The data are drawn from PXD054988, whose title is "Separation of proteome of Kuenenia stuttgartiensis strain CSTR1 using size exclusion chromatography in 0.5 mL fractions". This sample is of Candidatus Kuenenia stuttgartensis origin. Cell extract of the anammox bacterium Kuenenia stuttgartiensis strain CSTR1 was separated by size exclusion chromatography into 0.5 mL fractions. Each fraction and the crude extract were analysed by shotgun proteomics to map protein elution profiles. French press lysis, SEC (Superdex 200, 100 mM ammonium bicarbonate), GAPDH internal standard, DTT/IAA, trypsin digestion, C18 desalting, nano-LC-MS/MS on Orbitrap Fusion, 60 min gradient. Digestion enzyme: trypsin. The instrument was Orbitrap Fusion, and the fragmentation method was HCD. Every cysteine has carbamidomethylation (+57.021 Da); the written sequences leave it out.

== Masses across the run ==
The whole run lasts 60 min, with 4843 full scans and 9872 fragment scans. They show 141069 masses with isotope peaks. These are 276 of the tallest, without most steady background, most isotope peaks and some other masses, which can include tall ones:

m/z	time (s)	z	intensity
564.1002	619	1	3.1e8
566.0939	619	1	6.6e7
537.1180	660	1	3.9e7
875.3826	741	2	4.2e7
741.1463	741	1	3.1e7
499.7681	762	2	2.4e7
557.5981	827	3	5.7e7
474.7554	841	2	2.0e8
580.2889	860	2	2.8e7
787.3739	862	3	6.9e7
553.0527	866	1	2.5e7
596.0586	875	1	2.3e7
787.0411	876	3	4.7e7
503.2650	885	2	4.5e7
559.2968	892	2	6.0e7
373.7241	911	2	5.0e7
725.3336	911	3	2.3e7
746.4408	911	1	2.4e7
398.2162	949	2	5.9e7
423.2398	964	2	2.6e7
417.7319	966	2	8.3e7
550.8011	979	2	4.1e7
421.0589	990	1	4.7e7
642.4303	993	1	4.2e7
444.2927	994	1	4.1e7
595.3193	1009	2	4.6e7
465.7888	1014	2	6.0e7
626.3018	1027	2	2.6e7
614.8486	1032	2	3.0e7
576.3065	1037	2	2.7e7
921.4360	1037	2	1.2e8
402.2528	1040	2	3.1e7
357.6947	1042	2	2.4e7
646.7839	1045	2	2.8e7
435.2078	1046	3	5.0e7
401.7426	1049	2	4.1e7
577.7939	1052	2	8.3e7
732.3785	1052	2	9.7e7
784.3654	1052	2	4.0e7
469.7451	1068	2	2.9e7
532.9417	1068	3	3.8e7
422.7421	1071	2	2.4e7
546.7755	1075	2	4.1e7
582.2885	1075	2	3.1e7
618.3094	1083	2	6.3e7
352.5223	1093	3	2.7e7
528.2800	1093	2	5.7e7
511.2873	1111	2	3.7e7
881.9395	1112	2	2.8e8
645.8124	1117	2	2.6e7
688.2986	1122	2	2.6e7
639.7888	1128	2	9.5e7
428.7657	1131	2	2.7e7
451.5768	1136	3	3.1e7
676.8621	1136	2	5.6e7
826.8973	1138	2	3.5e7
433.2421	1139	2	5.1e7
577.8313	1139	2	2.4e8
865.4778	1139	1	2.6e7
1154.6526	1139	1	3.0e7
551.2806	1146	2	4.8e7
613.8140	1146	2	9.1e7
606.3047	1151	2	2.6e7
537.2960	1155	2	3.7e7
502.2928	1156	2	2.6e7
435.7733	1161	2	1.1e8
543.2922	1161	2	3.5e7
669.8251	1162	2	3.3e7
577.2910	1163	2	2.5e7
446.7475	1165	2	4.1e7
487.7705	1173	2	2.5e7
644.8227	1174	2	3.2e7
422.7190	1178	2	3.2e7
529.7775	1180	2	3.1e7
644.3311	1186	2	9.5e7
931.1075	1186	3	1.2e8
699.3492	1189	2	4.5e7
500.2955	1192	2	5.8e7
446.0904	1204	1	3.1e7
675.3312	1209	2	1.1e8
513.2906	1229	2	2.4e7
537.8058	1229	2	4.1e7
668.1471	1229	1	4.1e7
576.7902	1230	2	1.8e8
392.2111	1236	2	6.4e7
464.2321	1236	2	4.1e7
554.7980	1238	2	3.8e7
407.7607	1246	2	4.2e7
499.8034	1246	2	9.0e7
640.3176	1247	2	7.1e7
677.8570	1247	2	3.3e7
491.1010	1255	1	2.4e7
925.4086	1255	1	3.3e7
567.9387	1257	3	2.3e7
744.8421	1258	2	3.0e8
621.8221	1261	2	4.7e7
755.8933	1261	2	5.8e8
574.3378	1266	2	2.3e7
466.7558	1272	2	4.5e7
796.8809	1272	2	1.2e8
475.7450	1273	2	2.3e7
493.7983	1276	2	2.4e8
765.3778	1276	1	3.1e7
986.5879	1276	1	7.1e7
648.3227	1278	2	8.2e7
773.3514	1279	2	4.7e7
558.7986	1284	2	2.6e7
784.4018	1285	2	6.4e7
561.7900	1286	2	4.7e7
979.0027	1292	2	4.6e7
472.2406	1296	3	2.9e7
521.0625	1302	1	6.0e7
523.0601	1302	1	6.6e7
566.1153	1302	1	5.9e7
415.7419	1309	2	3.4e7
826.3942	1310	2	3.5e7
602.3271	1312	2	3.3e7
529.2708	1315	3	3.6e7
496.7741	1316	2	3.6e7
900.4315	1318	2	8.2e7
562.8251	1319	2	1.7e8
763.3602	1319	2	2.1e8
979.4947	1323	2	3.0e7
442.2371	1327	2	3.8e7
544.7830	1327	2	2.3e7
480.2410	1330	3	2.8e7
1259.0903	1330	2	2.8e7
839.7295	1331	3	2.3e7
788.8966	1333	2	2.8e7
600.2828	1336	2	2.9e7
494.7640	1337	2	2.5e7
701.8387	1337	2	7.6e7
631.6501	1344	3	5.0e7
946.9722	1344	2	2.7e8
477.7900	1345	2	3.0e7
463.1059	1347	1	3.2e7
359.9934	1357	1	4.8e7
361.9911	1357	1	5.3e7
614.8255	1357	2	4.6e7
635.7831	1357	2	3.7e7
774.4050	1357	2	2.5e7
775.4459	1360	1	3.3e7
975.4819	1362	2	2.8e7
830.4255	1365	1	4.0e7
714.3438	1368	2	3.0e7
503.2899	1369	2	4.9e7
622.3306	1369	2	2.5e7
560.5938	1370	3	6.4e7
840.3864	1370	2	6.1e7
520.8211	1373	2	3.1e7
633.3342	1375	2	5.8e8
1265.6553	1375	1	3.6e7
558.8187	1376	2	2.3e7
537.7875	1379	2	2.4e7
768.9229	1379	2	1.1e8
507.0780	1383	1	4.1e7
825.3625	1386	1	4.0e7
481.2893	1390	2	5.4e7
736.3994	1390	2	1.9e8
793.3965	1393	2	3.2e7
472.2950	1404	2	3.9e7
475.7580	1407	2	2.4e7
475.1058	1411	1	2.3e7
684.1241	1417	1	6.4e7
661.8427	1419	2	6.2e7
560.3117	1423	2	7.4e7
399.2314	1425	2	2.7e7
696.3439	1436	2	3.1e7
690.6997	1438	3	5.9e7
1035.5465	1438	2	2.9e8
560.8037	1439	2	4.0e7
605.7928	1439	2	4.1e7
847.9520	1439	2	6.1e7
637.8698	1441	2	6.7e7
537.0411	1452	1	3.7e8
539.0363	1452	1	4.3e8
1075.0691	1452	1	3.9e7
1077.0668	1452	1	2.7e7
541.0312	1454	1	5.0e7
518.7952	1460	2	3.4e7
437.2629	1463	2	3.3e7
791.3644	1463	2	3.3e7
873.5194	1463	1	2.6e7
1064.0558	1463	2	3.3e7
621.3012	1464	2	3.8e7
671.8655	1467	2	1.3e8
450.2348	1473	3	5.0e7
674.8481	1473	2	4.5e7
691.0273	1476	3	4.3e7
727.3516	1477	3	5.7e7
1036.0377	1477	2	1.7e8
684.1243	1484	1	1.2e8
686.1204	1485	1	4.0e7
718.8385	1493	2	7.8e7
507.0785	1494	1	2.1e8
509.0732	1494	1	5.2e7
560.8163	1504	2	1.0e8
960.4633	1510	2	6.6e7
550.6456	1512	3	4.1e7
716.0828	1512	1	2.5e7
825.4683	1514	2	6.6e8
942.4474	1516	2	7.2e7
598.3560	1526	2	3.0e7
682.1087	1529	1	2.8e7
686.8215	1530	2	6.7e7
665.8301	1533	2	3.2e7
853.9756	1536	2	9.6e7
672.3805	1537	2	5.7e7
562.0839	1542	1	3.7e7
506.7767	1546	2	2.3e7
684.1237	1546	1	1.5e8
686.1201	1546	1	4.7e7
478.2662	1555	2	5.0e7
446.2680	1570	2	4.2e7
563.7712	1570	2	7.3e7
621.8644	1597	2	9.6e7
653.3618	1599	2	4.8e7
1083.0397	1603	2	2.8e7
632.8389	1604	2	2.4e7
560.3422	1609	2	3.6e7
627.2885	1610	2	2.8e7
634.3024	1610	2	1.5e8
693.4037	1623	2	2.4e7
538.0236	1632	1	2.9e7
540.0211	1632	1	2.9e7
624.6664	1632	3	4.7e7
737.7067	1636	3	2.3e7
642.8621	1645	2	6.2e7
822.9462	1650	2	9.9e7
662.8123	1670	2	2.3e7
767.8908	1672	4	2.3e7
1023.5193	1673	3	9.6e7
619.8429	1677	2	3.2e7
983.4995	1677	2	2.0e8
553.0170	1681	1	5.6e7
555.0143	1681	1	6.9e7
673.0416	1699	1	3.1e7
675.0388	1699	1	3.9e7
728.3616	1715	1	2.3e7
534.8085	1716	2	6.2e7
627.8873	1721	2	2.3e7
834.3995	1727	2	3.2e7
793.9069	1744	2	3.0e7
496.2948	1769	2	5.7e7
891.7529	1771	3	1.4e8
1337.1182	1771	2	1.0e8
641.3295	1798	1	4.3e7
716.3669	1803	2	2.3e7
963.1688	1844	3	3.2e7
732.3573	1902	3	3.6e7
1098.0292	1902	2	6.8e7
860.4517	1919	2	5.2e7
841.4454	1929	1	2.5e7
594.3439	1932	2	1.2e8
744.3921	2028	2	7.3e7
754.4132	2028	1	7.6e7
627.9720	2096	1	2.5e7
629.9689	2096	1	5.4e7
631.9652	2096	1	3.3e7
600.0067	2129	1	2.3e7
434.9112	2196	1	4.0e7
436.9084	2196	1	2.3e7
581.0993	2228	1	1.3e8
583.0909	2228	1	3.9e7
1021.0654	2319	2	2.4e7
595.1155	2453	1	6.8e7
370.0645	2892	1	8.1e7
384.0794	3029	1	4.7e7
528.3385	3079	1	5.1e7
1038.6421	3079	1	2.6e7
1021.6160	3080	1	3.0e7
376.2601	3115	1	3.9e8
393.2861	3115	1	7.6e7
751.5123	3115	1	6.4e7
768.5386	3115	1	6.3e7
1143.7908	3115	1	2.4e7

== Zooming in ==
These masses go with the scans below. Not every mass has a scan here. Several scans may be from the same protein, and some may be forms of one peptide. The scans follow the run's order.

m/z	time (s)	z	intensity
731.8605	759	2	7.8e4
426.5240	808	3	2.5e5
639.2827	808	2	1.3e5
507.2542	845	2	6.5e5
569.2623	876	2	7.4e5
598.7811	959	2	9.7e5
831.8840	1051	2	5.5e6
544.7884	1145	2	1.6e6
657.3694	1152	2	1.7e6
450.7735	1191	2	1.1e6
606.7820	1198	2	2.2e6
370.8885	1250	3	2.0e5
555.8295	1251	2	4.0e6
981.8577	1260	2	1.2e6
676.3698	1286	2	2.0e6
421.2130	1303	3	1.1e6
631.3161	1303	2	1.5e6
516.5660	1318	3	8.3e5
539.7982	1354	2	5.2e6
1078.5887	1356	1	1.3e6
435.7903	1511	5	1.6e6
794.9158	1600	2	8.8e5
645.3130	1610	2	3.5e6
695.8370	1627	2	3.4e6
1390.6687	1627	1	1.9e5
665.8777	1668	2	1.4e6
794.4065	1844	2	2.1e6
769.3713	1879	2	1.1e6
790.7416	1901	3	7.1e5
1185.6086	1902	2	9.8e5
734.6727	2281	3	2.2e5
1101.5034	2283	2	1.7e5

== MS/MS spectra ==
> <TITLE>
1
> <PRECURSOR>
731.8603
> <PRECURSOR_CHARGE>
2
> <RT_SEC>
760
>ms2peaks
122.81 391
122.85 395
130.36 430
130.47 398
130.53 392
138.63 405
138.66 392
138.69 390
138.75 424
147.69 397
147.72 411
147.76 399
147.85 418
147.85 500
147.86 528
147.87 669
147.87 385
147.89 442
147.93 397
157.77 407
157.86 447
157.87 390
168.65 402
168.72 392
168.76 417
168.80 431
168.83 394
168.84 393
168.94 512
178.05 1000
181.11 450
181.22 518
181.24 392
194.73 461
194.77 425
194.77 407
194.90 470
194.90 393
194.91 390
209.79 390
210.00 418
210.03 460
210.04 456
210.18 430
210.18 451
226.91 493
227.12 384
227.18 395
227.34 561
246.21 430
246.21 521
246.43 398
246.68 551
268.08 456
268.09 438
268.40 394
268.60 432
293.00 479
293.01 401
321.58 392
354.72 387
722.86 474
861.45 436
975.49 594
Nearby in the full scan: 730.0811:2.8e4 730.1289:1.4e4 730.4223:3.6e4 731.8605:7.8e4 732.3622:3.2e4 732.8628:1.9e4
Fragment matches:
y(9) 975.49
precursor-H2O²⁺ 722.86
y(8) 861.45
Peptide matches:
1. ETEKNTAGSEIQR	0.60

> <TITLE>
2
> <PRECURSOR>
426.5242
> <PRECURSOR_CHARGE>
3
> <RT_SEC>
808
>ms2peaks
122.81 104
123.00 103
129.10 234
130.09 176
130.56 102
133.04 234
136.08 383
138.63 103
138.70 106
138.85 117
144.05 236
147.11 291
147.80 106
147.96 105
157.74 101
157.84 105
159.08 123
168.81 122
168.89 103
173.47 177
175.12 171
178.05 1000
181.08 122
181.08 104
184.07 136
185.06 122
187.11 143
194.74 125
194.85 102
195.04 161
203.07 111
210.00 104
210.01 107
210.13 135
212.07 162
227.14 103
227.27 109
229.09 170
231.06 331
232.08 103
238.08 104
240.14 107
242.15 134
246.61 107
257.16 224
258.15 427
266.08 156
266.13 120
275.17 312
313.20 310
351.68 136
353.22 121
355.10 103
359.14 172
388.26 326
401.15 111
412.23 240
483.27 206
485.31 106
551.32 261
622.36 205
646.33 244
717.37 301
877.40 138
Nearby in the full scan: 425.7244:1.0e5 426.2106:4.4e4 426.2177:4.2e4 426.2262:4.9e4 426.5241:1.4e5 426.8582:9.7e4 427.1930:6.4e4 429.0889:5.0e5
Fragment matches:
y(2)-NH3 258.15
Imm-Y 136.08
y(2) 275.17
y(6) 717.37
y(1) 147.11
y(5) 646.33
y(3) 412.23
Imm-C(cam) 133.04
y(1)-H2O 129.10
y(2)-H2O 257.16
y(4) 483.27
y(1)-NH3 130.09
a(2) 187.11
y(7) 877.40
Peptide matches:
1. VDDACAYAHQK	0.99

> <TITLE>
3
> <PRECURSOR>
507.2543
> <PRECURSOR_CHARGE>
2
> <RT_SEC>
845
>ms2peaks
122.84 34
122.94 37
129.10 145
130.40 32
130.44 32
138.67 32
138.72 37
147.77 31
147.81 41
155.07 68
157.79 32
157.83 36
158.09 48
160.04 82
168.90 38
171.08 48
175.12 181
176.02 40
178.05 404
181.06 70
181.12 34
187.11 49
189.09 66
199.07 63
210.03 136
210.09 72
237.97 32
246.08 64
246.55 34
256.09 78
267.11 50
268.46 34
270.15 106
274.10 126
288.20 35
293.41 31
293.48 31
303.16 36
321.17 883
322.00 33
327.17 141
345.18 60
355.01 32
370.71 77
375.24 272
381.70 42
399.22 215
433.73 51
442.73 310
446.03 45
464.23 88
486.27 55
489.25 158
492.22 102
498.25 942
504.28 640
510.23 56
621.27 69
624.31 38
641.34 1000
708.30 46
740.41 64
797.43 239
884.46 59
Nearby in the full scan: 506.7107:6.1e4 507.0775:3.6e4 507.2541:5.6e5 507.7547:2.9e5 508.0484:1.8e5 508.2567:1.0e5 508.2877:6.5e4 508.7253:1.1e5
Fragment matches:
y(5) 641.34
precursor-H2O²⁺ 498.25
y(5)²⁺ 321.17
y(4) 504.28
y(8)²⁺ 442.73
y(3) 375.24
y(7) 797.43
y(7)²⁺ 399.22
y(1) 175.12
b(3) 274.10
b(5)-H2O 492.22
b(3)-H2O 256.09
y(6)²⁺ 370.71
b(6)-H2O 621.27
a(2) 189.09
y(6) 740.41
b(2)-H2O 199.07
y(8) 884.46
b(5) 510.23
y(4)-H2O 486.27
y(8)-H2O²⁺ 433.73
internal HE 267.11
y(1)-NH3 158.09
b(7)-H2O 708.30
y(5)-NH3 624.31
y(2) 288.20
Peptide matches:
1. ESGVHESLR	0.99

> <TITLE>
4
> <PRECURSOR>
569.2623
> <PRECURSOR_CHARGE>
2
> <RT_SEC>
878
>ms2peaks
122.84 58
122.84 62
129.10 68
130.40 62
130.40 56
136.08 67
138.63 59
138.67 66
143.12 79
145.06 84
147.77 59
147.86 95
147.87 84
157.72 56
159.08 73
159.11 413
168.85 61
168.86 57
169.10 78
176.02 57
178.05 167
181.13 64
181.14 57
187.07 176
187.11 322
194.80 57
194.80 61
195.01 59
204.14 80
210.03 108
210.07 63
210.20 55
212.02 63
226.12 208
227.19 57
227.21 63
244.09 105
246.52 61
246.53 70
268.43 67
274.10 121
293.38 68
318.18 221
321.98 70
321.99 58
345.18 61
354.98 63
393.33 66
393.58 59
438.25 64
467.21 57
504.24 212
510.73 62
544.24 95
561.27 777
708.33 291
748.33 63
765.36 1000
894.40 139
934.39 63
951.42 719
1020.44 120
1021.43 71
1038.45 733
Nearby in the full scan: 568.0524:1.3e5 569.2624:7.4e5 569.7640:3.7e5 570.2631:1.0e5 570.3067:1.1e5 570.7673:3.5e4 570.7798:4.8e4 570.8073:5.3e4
Fragment matches:
y(8) 765.36
y(6) 561.27
y(11) 1038.45
y(10) 951.42
a(2) 159.11
b(2) 187.11
y(7) 708.33
y(3) 318.18
y(5) 504.24
b(3)-H2O 226.12
internal GE 187.07
y(9) 894.40
internal SGE 274.10
y(11)-H2O 1020.44
internal EN 244.09
y(6)-NH3 544.24
internal SG 145.06
y(2) 204.14
b(2)-H2O 169.10
internal GE-CO 159.08
y(11)-NH3 1021.43
y(1)-H2O 129.10
b(10) 934.39
y(8)-NH3 748.33
y(11)-H2O²⁺ 510.73
y(10)-H2O²⁺ 467.21
Peptide matches:
1. VSGEGFGGENGK	0.99

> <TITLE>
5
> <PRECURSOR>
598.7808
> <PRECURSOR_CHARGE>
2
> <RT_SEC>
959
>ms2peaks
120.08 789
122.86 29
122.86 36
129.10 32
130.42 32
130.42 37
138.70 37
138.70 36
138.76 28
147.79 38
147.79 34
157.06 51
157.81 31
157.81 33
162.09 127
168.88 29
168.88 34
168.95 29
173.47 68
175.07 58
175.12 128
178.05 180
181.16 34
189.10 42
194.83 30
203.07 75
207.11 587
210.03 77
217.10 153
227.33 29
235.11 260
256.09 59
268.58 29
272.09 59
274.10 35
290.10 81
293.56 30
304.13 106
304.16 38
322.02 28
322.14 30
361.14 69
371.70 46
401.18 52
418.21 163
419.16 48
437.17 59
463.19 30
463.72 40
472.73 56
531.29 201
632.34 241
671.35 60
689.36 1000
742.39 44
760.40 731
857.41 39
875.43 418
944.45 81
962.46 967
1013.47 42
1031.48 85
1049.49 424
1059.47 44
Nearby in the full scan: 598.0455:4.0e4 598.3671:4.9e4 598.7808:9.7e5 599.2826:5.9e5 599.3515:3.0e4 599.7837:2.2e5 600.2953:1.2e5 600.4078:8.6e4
Fragment matches:
y(6) 689.36
y(9) 962.46
Imm-F 120.08
y(7) 760.40
a(2) 207.11
y(10) 1049.49
y(8) 875.43
b(2) 235.11
y(5) 632.34
y(4) 531.29
y(3) 418.21
b(2)-H2O 217.10
y(1) 175.12
b(3)-H2O 304.13
y(10)-H2O 1031.48
internal SSD 290.10
y(9)-H2O 944.45
internal SD 203.07
internal SSDA 361.14
y(6)-H2O 671.35
b(4) 437.17
internal SSD-H2O 272.09
internal SDA-H2O 256.09
internal SS 175.07
y(9)-H2O²⁺ 472.73
y(3)-NH3 401.18
internal SS-H2O 157.06
b(4)-H2O 419.16
y(7)-H2O²⁺ 371.70
y(7)-H2O 742.39
y(8)-H2O 857.41
y(2) 304.16
internal SDA 274.10
b(3) 322.14
Peptide matches:
1. FSSDAGTINER	0.99

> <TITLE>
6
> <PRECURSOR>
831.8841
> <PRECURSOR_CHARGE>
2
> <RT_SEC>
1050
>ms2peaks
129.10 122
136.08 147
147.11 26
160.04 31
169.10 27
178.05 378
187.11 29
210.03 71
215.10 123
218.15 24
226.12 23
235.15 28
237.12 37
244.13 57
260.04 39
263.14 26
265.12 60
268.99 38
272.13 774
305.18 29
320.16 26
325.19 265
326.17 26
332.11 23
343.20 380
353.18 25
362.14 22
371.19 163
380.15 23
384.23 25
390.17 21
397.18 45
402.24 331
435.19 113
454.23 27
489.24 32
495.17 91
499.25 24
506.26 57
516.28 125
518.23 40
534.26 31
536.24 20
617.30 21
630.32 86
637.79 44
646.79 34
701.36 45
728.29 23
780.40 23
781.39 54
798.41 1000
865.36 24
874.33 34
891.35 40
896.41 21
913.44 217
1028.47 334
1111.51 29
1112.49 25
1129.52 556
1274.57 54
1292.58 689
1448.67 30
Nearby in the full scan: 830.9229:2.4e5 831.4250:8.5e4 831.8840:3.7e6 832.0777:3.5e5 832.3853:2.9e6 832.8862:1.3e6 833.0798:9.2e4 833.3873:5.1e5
Fragment matches:
y(8) 798.41
b(3) 272.13
y(12) 1292.58
y(11) 1129.52
a(4) 343.20
y(10) 1028.47
y(4) 402.24
y(9) 913.44
b(4) 371.19
Imm-Y 136.08
y(5) 516.28
b(2) 215.10
y(1)-H2O 129.10
internal DGVY 435.19
internal YTDD 495.17
y(6) 630.32
internal YT 265.12
a(3) 244.13
a(5) 506.26
y(12)-H2O 1274.57
y(8)-NH3 781.39
y(7) 701.36
internal PANN 397.18
y(12)-H2O²⁺ 637.79
internal YT-CO 237.12
y(12)²⁺ 646.79
b(5) 534.26
y(14) 1448.67
a(2) 187.11
y(11)-H2O 1111.51
y(3) 305.18
internal VY-CO 235.15
internal PA 169.10
internal VY 263.14
y(1) 147.11
internal GVY 320.16
y(11)-NH3 1112.49
b(4)-H2O 353.18
y(4)-H2O 384.23
y(5)-NH3 499.25
y(2) 218.15
b(8) 865.36
internal YTD 380.15
y(8)-H2O 780.40
internal TDD 332.11
internal YTD-H2O 362.14
b(6)-H2O 617.30
y(9)-NH3 896.41
Peptide matches:
1. VDGVYTDDPANNPSAK	0.99

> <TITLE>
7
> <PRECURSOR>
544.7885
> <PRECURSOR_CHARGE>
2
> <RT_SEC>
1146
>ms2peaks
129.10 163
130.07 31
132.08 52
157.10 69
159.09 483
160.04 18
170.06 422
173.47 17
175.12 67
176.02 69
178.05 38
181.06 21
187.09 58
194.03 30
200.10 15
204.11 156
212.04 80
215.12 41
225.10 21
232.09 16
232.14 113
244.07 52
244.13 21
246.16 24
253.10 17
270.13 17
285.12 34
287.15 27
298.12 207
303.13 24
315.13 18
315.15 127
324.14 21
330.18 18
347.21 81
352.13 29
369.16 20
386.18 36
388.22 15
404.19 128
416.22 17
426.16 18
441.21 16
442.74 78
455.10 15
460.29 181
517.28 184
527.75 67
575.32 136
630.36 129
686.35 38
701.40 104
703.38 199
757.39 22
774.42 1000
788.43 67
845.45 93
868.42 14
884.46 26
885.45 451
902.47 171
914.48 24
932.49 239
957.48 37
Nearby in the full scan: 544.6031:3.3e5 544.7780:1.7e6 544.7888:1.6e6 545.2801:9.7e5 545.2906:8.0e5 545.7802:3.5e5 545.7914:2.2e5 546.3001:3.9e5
Fragment matches:
y(10) 932.49
y(5) 517.28
a(2) 129.10
y(6) 630.36
y(4) 404.19
y(2) 232.14
y(7) 701.40
y(9) 845.45
b(2) 157.10
y(8) 788.43
y(1) 175.12
y(4)-H2O 386.18
y(10)-H2O 914.48
internal SGSA 303.13
b(3) 244.13
b(6)-H2O 441.21
internal SGS 232.09
Peptide matches:
1. GVSGSAILGDGR	0.99
Probably mixed in: WQAQDITAR, charge 2, m/z 544.78; its peaks: y(2) 246.16, b(2) 315.15, y(3) 347.21, y(4) 460.29, y(5) 575.32, y(6) 703.38, y(7) 774.42, y(8) 902.47

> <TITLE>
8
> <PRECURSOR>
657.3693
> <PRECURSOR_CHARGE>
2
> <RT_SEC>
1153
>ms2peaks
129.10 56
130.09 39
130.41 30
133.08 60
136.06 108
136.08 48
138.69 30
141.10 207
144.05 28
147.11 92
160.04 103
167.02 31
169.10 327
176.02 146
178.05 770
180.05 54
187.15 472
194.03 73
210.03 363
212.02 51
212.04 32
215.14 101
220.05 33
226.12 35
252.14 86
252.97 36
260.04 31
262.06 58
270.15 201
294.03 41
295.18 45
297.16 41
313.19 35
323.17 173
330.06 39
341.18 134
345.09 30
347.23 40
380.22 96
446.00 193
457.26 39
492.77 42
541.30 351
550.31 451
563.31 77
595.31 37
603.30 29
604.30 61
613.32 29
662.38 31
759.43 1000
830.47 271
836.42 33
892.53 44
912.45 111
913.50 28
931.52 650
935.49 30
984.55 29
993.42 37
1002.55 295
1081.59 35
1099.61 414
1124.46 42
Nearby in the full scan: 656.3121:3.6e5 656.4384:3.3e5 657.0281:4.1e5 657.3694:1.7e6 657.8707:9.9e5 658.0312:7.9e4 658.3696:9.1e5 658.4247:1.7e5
Fragment matches:
y(7) 759.43
y(9) 931.52
a(2) 187.15
y(11)²⁺ 550.31
y(11) 1099.61
y(11)-H2O²⁺ 541.30
internal PA 169.10
y(10) 1002.55
y(8) 830.47
internal PA-CO 141.10
internal PAT 270.15
internal PATA 341.18
b(2) 215.14
y(7)²⁺ 380.22
y(1) 147.11
internal PAT-H2O 252.14
y(5) 563.31
y(1)-H2O 129.10
y(10)-H2O²⁺ 492.77
y(3) 347.23
y(1)-NH3 130.09
y(9)-H2O²⁺ 457.26
y(11)-H2O 1081.59
y(6) 662.38
y(10)-H2O 984.55
internal PVSETV 613.32
y(9)-H2O 913.50
Peptide matches:
1. TLPATAPVSETVK	0.99

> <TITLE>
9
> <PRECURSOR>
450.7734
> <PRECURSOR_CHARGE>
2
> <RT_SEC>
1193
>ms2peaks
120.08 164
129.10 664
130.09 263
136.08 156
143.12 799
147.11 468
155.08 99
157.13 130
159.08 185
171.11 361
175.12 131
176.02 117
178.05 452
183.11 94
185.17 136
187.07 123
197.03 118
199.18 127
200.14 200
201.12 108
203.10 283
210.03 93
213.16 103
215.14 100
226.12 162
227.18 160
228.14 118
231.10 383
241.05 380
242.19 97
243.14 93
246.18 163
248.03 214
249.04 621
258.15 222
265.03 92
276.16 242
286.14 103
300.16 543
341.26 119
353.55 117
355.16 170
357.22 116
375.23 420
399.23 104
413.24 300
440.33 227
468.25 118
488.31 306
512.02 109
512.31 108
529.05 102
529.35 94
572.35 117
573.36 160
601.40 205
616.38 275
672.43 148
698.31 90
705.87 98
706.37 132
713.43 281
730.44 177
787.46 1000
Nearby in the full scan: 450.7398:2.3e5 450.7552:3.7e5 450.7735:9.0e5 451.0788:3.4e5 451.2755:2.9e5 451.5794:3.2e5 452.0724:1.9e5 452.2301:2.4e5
Fragment matches:
y(7) 787.46
a(2) 143.12
y(1)-H2O 129.10
b(3) 300.16
y(1) 147.11
y(3) 375.23
b(2) 171.11
y(4) 488.31
b(4) 413.24
y(1)-NH3 130.09
y(2) 276.16
y(2)-H2O 258.15
y(5) 601.40
y(6) 730.44
Peptide matches:
1. IGEIIVEK	0.50
2. LGEILVEK	0.50
Mass alone cannot separate the I and L versions.

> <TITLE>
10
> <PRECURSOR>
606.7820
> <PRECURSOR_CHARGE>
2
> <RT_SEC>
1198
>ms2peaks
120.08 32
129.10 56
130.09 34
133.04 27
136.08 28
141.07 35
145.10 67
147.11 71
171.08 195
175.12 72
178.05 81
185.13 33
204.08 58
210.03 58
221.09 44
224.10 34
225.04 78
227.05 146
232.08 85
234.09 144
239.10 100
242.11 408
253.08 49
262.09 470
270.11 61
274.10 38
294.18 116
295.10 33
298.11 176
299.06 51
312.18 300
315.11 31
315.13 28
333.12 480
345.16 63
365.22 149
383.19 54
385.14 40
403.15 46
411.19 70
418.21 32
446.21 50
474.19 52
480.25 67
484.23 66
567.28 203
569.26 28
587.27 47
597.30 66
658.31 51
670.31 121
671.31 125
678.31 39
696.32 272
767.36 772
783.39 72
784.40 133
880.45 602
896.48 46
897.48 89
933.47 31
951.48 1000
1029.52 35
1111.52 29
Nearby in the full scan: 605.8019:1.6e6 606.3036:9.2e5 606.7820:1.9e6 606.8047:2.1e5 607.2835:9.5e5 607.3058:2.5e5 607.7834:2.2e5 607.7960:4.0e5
Fragment matches:
y(9) 951.48
y(7) 767.36
y(8) 880.45
b(3) 333.12
b(2) 262.09
y(6) 696.32
y(5) 567.28
y(3) 365.22
a(2) 234.09
y(2) 294.18
internal CA 232.08
y(1) 147.11
y(4) 480.25
internal CAL 345.16
internal CA-CO 204.08
y(1)-H2O 129.10
b(4) 446.21
internal AESD 403.15
y(6)-H2O 678.31
internal SDA 274.10
y(1)-NH3 130.09
internal AL 185.13
Imm-F 120.08
a(4) 418.21
b(3)-H2O 315.11
y(9)-H2O 933.47
y(10) 1111.52
Imm-C(cam) 133.04
Peptide matches:
1. TCALAESDAFK	0.99

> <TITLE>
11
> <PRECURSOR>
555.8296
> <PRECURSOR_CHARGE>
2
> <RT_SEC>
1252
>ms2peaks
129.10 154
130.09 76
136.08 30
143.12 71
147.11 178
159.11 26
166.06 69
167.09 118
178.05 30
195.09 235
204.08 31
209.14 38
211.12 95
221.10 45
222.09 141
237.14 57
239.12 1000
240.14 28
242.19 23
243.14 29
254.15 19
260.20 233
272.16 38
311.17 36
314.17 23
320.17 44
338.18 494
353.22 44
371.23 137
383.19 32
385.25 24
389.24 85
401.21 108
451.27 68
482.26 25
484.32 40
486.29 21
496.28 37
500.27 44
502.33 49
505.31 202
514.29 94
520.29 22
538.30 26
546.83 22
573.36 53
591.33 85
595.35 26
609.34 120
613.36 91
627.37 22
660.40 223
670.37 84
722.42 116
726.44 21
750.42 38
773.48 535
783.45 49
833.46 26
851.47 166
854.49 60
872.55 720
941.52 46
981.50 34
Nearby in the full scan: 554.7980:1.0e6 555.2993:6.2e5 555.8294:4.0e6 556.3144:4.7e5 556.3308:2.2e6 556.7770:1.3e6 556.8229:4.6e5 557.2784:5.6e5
Fragment matches:
b(2) 239.12
y(8) 872.55
y(7) 773.48
b(3) 338.18
y(2) 260.20
y(6) 660.40
y(9)²⁺ 505.31
y(1) 147.11
b(8) 851.47
y(1)-H2O 129.10
y(3)-H2O 371.23
b(6) 609.34
b(7) 722.42
internal SAIE 401.21
a(2) 211.12
y(3) 389.24
b(6)-H2O 591.33
y(1)-NH3 130.09
b(4) 451.27
internal HV 237.14
y(5) 573.36
y(4) 502.33
b(2)-H2O 221.10
b(3)-H2O 320.17
y(4)-H2O 484.32
internal ISA 272.16
internal HV-CO 209.14
internal IE 243.14
b(8)-H2O 833.46
b(5) 538.30
internal ISAI 385.25
y(2)-H2O 242.19
internal AIE 314.17
b(5)-H2O 520.29
precursor-H2O²⁺ 546.83
internal ISA-H2O 254.15
Peptide matches:
1. THVISAIEIK	0.99

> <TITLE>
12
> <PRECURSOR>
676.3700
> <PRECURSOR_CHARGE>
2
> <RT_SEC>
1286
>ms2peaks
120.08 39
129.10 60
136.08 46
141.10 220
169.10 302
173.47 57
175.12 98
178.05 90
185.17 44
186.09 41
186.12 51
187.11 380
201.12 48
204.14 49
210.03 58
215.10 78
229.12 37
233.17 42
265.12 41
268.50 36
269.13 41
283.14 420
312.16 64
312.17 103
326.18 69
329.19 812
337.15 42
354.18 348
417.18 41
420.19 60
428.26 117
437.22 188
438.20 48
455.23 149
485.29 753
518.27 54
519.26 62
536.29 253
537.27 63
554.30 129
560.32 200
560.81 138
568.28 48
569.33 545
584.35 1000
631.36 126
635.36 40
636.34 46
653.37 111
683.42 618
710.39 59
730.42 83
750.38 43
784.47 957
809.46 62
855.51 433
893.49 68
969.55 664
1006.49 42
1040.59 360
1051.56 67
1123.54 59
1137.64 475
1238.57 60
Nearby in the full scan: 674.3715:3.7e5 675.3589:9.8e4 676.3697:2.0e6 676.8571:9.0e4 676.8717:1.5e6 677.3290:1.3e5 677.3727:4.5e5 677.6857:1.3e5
Fragment matches:
y(6) 584.35
y(8) 784.47
y(3) 329.19
y(5) 485.29
y(10) 969.55
y(7) 683.42
y(12)²⁺ 569.33
y(12) 1137.64
y(9) 855.51
internal PAN 283.14
a(2) 187.11
y(11) 1040.59
internal PANA 354.18
internal PA 169.10
internal PA-CO 141.10
y(12)-H2O²⁺ 560.32
internal PANAT 455.23
y(12)-NH3²⁺ 560.81
internal PANATV 554.30
y(4) 428.26
y(3)-NH3 312.17
y(1) 175.12
b(2) 215.10
b(3) 312.16
internal TV 201.12
b(6) 568.28
b(8)-H2O 750.38
internal AN 186.09
Peptide matches:
1. DVPANATVVGVPGR	0.99

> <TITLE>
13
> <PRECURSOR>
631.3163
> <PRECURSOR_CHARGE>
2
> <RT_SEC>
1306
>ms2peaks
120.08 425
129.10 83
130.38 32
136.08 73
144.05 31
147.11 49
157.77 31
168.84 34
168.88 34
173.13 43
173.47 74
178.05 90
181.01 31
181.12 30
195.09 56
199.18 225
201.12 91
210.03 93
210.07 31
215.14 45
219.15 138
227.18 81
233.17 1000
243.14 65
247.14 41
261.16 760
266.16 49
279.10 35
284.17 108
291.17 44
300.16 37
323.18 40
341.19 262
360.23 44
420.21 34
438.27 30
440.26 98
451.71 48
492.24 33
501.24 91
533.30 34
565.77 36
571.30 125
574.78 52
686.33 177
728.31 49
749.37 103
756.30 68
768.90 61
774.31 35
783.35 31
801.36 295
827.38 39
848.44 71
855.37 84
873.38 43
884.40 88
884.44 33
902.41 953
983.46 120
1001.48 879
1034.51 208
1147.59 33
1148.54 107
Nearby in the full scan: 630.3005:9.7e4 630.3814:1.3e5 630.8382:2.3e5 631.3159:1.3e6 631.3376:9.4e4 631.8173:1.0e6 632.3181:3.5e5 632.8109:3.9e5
Fragment matches:
a(2) 233.17
y(8) 902.41
y(9) 1001.48
b(2) 261.16
Imm-F 120.08
y(7) 801.36
y(3) 341.19
y(6) 686.33
internal FV-CO 219.15
y(5) 571.30
y(9)-H2O 983.46
y(2) 284.17
y(10) 1148.54
y(4) 440.26
y(9)²⁺ 501.24
internal VT 201.12
y(8)-H2O 884.40
y(1)-H2O 129.10
internal GH 195.09
y(10)²⁺ 574.78
y(2)-H2O 266.16
y(1) 147.11
y(8)²⁺ 451.71
b(3) 360.23
internal VT-CO 173.13
internal FV 247.14
y(3)-H2O 323.18
y(10)-H2O²⁺ 565.77
y(9)-H2O²⁺ 492.24
y(7)-H2O 783.35
Peptide matches:
1. LFVTDDMVGHK	0.99

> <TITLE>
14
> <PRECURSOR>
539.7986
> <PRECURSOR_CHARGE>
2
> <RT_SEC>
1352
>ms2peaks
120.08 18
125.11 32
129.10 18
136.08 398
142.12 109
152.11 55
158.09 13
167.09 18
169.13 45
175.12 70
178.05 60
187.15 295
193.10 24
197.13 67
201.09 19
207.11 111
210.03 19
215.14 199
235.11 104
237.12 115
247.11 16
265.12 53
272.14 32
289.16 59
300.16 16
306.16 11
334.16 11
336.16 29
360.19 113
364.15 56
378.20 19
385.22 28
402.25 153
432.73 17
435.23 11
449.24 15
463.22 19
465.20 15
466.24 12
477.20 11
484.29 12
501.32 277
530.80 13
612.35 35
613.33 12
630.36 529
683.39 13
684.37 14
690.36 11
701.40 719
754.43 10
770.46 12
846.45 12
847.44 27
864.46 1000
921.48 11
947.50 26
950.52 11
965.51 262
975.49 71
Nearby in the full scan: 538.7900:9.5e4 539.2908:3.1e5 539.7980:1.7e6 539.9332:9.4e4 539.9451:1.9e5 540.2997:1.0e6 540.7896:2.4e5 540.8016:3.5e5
Fragment matches:
y(7) 864.46
y(6) 701.40
y(5) 630.36
Imm-Y 136.08
a(2) 187.15
y(4) 501.32
y(8) 965.51
b(2) 215.14
y(3) 402.25
internal TY-CO 237.12
b(3)-H2O 360.19
internal YA-CO 207.11
internal YA 235.11
y(1) 175.12
b(2)-H2O 197.13
y(2) 289.16
internal YAE 364.15
internal TY 265.12
y(5)-H2O 612.35
y(2)-NH3 272.14
internal TYA 336.16
y(3)-NH3 385.22
y(7)-NH3 847.44
y(8)-H2O 947.50
internal AE 201.09
b(3) 378.20
internal YAEV 463.22
y(7)²⁺ 432.73
internal TY-H2O 247.11
internal AEV 300.16
internal TYAE 465.20
b(4) 449.24
y(6)-NH3 684.37
y(1)-NH3 158.09
precursor-H2O²⁺ 530.80
y(6)-H2O 683.39
y(4)-NH3 484.29
y(7)-H2O 846.45
y(5)-NH3 613.33
Peptide matches:
1. LTYAEVLNR	0.99

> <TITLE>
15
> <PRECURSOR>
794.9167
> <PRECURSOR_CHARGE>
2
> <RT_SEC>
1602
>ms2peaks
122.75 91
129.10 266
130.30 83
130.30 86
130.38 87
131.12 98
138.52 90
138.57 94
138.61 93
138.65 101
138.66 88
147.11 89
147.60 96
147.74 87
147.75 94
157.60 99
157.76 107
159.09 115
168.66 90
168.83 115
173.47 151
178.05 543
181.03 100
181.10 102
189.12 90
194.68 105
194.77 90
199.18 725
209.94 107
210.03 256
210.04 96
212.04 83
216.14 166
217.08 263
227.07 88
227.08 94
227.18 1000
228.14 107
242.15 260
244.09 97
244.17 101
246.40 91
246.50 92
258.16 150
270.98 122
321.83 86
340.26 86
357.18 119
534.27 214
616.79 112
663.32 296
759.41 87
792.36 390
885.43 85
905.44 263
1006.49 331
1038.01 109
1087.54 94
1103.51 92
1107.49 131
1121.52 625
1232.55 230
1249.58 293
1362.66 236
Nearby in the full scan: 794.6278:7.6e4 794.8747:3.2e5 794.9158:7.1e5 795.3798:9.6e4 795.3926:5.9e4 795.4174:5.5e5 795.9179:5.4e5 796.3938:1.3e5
Fragment matches:
b(2) 227.18
a(2) 199.18
y(9) 1121.52
y(6) 792.36
y(8) 1006.49
y(5) 663.32
y(10) 1249.58
y(1)-H2O 129.10
internal DT 217.08
y(7) 905.44
internal LQ 242.15
y(11) 1362.66
y(10)-NH3 1232.55
y(4) 534.27
internal LQD 357.18
internal NI 228.14
internal QD 244.09
y(9)-H2O 1103.51
y(1) 147.11
b(3) 340.26
Peptide matches:
1. LLLQDTLEECNIK	0.99

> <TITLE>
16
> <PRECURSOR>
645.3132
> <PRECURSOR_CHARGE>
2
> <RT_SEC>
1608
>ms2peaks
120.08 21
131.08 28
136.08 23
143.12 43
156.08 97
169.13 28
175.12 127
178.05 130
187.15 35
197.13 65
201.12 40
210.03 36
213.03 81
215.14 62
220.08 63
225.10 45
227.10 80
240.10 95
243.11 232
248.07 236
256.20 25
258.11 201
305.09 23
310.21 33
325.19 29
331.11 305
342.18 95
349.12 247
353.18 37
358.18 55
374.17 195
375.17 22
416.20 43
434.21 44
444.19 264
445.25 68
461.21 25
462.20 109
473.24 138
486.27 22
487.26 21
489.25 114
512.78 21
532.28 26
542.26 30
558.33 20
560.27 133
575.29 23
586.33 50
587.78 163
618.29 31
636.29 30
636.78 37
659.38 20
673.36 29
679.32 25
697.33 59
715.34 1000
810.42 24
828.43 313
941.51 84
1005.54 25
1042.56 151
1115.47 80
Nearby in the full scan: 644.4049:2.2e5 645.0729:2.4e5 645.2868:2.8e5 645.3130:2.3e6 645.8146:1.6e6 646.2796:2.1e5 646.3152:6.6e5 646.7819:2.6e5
Fragment matches:
y(6) 715.34
y(7) 828.43
b(3)-H2O 331.11
b(4)-H2O 444.19
b(3) 349.12
b(2) 248.07
y(2) 243.11
internal PEF 374.17
y(9) 1042.56
internal PEFV 473.24
internal PEFVS 560.27
y(4) 489.25
b(4) 462.20
y(1) 156.08
y(3) 342.18
y(8) 941.51
internal PE 227.10
internal TI-H2O 197.13
a(2) 220.08
internal TI 215.14
y(6)-H2O 697.33
y(6)²⁺ 358.18
y(2)-H2O 225.10
a(4) 434.21
internal TI-CO 187.15
y(5) 618.29
y(7)-H2O 810.42
b(5) 575.29
internal CTI 375.17
Imm-F 120.08
y(9)-H2O²⁺ 512.78
internal IPEF 487.26
Peptide matches:
1. SCTIIPEFVSH	0.99

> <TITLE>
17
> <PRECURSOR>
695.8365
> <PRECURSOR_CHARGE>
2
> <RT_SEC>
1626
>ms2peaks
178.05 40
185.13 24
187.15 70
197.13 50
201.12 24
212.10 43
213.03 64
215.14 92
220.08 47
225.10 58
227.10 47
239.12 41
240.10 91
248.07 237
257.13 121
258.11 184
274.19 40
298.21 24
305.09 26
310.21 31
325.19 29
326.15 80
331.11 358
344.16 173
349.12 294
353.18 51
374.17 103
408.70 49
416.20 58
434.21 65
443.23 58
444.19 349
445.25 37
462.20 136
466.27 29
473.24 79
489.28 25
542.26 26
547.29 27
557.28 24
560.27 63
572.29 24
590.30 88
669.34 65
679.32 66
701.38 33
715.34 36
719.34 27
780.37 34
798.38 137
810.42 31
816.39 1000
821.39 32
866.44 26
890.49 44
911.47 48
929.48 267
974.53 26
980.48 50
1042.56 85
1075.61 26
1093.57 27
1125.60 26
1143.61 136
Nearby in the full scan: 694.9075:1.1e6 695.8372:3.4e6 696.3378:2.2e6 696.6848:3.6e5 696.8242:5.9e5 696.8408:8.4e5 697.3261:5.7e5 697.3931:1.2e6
Compared with scan 16, this peptide measures about 101.05 Da heavier. Recurring here: scan 16's b(2), b(3) and b(4). Moved by the same mass: that scan's y(1) to 257.13 (y(2) here), y(2) to 344.16 (y(3) here), y(3) to 443.23 (y(4) here), y(4) to 590.30 (y(5) here), y(5) to 719.34 (y(6) here).
Fragment matches:
y(7) 816.39
b(3)-H2O 331.11
b(4)-H2O 444.19
b(3) 349.12
y(8) 929.48
b(2) 248.07
y(3) 344.16
y(7)-H2O 798.38
b(4) 462.20
y(10) 1143.61
y(2) 257.13
internal PEF 374.17
internal TI 215.14
y(5) 590.30
y(9) 1042.56
y(3)-H2O 326.15
internal PEFV 473.24
internal TI-CO 187.15
a(4) 434.21
internal PEFVS 560.27
internal SH 225.10
y(4) 443.23
internal TI-H2O 197.13
y(7)²⁺ 408.70
y(8)-H2O 911.47
a(2) 220.08
internal PE 227.10
y(2)-H2O 239.12
y(6) 719.34
y(10)-H2O 1125.60
b(5)-H2O 557.28
y(5)-H2O 572.29
Peptide matches:
1. SCTIIPEFVSHT	0.99

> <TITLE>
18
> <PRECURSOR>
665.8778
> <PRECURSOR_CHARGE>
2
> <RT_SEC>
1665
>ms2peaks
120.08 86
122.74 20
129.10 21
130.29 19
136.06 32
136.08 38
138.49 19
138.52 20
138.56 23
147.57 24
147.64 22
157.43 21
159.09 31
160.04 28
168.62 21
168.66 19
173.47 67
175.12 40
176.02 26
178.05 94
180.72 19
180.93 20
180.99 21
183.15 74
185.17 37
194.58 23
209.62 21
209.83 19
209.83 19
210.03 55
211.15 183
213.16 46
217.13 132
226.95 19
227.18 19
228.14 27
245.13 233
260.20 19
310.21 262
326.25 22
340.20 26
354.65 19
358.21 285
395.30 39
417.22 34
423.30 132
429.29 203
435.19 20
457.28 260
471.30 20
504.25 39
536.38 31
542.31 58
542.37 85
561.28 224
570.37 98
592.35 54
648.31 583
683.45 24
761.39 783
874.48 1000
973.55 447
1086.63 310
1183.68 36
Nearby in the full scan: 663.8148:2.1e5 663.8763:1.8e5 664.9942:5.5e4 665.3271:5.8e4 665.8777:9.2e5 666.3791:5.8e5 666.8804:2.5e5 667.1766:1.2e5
Fragment matches:
y(10) 874.48
y(9) 761.39
y(8) 648.31
y(11) 973.55
y(12) 1086.63
b(3) 358.21
internal PLV 310.21
b(4) 457.28
b(2) 245.13
y(7) 561.28
a(4) 429.29
internal PL 211.15
internal PLVI 423.30
a(2) 217.13
b(5) 570.37
Imm-F 120.08
a(5) 542.37
internal PL-CO 183.15
y(13)²⁺ 592.35
internal LV 213.16
y(1) 175.12
y(6) 504.25
internal LV-CO 185.17
y(13) 1183.68
y(5) 417.22
internal PLVII 536.38
b(3)-H2O 340.20
b(6) 683.45
internal LVI 326.25
internal II 227.18
Peptide matches:
1. FPLVIISGSGGGAR	0.99

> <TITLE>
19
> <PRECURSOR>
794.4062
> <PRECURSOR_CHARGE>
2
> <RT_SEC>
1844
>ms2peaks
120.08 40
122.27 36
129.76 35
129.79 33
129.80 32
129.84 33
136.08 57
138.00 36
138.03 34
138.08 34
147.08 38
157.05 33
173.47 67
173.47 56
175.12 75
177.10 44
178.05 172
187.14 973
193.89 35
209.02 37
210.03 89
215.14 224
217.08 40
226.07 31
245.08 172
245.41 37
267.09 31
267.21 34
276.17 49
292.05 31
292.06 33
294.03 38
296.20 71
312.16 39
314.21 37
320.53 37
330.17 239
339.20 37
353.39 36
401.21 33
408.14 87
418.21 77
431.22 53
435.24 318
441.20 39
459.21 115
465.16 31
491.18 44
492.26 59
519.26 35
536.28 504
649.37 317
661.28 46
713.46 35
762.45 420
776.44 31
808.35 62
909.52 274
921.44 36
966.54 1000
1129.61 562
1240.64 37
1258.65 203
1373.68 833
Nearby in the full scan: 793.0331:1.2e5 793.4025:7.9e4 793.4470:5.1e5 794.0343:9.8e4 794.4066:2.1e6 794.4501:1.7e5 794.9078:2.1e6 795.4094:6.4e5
Fragment matches: nothing assigned
Peptide matches: unassigned

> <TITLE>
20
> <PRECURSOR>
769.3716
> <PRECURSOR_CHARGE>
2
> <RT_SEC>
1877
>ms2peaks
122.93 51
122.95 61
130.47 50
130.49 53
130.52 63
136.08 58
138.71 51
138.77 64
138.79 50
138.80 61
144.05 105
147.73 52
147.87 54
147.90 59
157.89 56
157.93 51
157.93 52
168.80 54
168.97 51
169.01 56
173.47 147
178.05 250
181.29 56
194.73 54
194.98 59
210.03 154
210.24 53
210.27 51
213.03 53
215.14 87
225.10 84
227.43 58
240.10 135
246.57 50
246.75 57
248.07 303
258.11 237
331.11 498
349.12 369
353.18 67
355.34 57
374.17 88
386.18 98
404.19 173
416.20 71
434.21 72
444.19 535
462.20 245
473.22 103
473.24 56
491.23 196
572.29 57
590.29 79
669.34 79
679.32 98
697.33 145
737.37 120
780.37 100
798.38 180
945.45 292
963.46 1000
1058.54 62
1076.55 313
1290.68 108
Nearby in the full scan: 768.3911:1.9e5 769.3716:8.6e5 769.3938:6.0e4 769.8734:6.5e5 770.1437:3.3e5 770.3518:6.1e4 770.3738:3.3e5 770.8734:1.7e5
Against scan 17, the neutral mass is about 147.07 Da heavier. The peaks in common include scan 17's b(2), b(3) and b(4). Shifted by that mass: scan 17's y(2) to 404.19 (y(3) here), y(3) to 491.23 (y(4) here), y(4) to 590.29 (y(5) here), y(5) to 737.37 (y(6) here), y(7) to 963.46 (y(8) here).
Fragment matches:
y(8) 963.46
b(4)-H2O 444.19
b(3)-H2O 331.11
b(3) 349.12
y(9) 1076.55
b(2) 248.07
y(8)-H2O 945.45
b(4) 462.20
y(4) 491.23
y(3) 404.19
internal PEFVSH 697.33
y(6) 737.37
y(11) 1290.68
y(4)-H2O 473.22
y(3)-H2O 386.18
internal PEF 374.17
internal TI 215.14
internal SH 225.10
y(5) 590.29
a(4) 434.21
y(9)-H2O 1058.54
y(5)-H2O 572.29
internal PEFV 473.24
Peptide matches:
1. SCTIIPEFVSHTF	0.99

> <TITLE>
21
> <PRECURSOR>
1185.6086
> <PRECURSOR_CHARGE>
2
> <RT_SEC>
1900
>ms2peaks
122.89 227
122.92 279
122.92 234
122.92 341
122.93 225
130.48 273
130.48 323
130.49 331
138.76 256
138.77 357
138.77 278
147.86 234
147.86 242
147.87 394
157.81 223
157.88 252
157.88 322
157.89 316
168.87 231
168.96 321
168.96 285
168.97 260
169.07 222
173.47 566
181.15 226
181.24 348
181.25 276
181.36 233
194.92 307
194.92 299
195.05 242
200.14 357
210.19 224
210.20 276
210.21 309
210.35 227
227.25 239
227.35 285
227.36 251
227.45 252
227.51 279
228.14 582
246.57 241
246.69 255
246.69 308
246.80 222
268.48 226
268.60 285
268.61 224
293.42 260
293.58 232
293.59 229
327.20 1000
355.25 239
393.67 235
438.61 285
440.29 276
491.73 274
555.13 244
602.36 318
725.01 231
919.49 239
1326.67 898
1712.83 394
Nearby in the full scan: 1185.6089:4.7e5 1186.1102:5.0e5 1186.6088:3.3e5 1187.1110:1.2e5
Fragment matches:
b(3) 327.20
y(12) 1326.67
b(2) 228.14
y(17) 1712.83
a(2) 200.14
y(6) 602.36
b(4) 440.29
y(9) 919.49
Peptide matches:
1. NIVIFAGGTGNPYFTTDTAAALR	0.90

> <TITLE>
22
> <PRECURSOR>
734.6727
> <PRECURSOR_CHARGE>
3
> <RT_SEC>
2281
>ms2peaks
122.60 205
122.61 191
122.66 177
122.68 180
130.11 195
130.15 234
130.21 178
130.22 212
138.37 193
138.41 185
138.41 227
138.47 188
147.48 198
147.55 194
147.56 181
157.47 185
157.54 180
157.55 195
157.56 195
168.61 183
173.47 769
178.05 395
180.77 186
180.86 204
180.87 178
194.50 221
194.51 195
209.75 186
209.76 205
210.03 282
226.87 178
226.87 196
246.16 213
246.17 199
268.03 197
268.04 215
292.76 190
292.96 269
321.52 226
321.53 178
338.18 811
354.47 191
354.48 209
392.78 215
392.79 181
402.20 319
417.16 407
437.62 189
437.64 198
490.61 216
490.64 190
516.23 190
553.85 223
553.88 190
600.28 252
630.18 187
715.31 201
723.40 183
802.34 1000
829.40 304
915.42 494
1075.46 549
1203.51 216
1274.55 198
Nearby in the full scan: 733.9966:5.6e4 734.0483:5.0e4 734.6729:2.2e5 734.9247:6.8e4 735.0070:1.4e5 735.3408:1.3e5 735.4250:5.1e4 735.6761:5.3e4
Fragment matches:
y(6) 802.34
y(2) 338.18
y(8) 1075.46
y(7) 915.42
b(4) 417.16
b(8) 829.40
y(4) 600.28
y(9) 1203.51
y(5) 715.31
y(10) 1274.55
b(5) 516.23
Peptide matches:
1. VSDDVIAEVAQCLSDFDYR	0.99

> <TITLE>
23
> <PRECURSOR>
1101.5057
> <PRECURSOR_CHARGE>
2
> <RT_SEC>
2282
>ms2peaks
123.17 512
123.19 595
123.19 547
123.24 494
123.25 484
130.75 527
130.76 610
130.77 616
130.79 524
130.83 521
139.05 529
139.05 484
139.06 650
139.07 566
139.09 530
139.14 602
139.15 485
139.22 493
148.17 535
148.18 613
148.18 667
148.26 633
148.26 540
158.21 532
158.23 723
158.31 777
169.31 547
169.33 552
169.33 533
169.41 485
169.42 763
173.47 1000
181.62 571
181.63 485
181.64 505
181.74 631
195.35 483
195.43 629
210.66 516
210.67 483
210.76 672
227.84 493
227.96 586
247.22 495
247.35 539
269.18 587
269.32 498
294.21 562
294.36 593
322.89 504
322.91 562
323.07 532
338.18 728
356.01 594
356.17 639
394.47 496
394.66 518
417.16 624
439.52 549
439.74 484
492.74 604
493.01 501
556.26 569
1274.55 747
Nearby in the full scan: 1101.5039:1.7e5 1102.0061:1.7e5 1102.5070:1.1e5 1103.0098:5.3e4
Same neutral mass as scan 22, in a different charge state and at about the same time. Recurring here: scan 22's b(4), y(2) and y(10).
Fragment matches:
y(10) 1274.55
y(2) 338.18
b(4) 417.16
Peptide matches:
1. VSDDVIAEVAQCLSDFDYR	0.60

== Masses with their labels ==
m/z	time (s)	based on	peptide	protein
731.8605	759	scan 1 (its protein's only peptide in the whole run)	ETEKNTAGSEIQR (uncertain)	Uncharacterized protein (Q1Q1Q8), if the peptide is right (rests on one peptide)
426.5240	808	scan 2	VDDACAYAHQK	Lipoprotein (Q1Q278)
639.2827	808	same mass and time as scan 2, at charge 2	VDDACAYAHQK	Lipoprotein (Q1Q278)
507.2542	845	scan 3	ESGVHESLR	rpsS
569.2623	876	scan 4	VSGEGFGGENGK	pyrH
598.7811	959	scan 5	FSSDAGTINER	BatD (Q1Q2F8)
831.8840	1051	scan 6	VDGVYTDDPANNPSAK	pyrH
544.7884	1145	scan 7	GVSGSAILGDGR	cheA
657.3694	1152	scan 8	TLPATAPVSETVK	cheA
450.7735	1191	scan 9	IGEIIVEK (I or L uncertain)	cheA
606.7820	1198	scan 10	TCALAESDAFK	Lipoprotein (Q1Q278)
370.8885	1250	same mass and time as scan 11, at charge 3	THVISAIEIK	pyrH
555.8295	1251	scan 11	THVISAIEIK	pyrH
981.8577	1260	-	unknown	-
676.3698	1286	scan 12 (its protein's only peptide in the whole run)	DVPANATVVGVPGR	cysE (rests on one peptide)
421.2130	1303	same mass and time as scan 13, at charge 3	LFVTDDMVGHK	rpsS
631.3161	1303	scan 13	LFVTDDMVGHK	rpsS
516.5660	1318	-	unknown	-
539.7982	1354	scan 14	LTYAEVLNR	pyrH
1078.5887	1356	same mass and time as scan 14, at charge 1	LTYAEVLNR	pyrH
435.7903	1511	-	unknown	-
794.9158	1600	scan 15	LLLQDTLEECNIK	pyrH
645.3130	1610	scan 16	SCTIIPEFVSH	rpsS
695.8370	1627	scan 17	SCTIIPEFVSHT	rpsS
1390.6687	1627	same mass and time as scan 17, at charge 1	SCTIIPEFVSHT	rpsS
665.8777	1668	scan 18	FPLVIISGSGGGAR	accD
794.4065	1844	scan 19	unknown	-
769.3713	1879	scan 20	SCTIIPEFVSHTF	rpsS
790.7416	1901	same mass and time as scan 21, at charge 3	NIVIFAGGTGNPYFTTDTAAALR	pyrH
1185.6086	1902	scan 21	NIVIFAGGTGNPYFTTDTAAALR	pyrH
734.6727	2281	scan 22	VSDDVIAEVAQCLSDFDYR	BatD (Q1Q2F8)
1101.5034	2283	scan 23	VSDDVIAEVAQCLSDFDYR (uncertain)	BatD (Q1Q2F8), if the peptide is right

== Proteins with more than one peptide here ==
- Scans 2 and 10: 2 peptides of Lipoprotein (KsCSTR_17730, Q1Q278, Kuenenia stuttgartiensis). These scans cover residues 83-93 and 100-110 of its 188 residues.
- Scans 3, 13, 16, 17 and 20: 5 peptides of Small ribosomal subunit protein uS19 (rpsS, Q1Q153, Kuenenia stuttgartiensis). These scans cover residues 25-33, 38-50 and 61-71 of its 89 residues.
- Scans 4, 6, 11, 14, 15 and 21: 6 peptides of Uridylate kinase (pyrH, Q1Q2J3, Kuenenia stuttgartiensis). These scans cover residues 22-33, 95-117, 136-158, 173-188 and 193-201 of its 247 residues.
- Scans 5 and 22: 2 peptides of BatD (KsCSTR_19080, Q1Q2F8, Kuenenia stuttgartiensis). These scans cover residues 565-583 and 585-595 of its 613 residues. Scan 23 may belong here too.
- Scans 7, 8 and 9: 3 peptides of Chemotaxis protein CheA (cheA, Q1PXP0, Kuenenia stuttgartiensis). These scans cover residues 165-172, 216-228 and 579-590 of its 606 residues.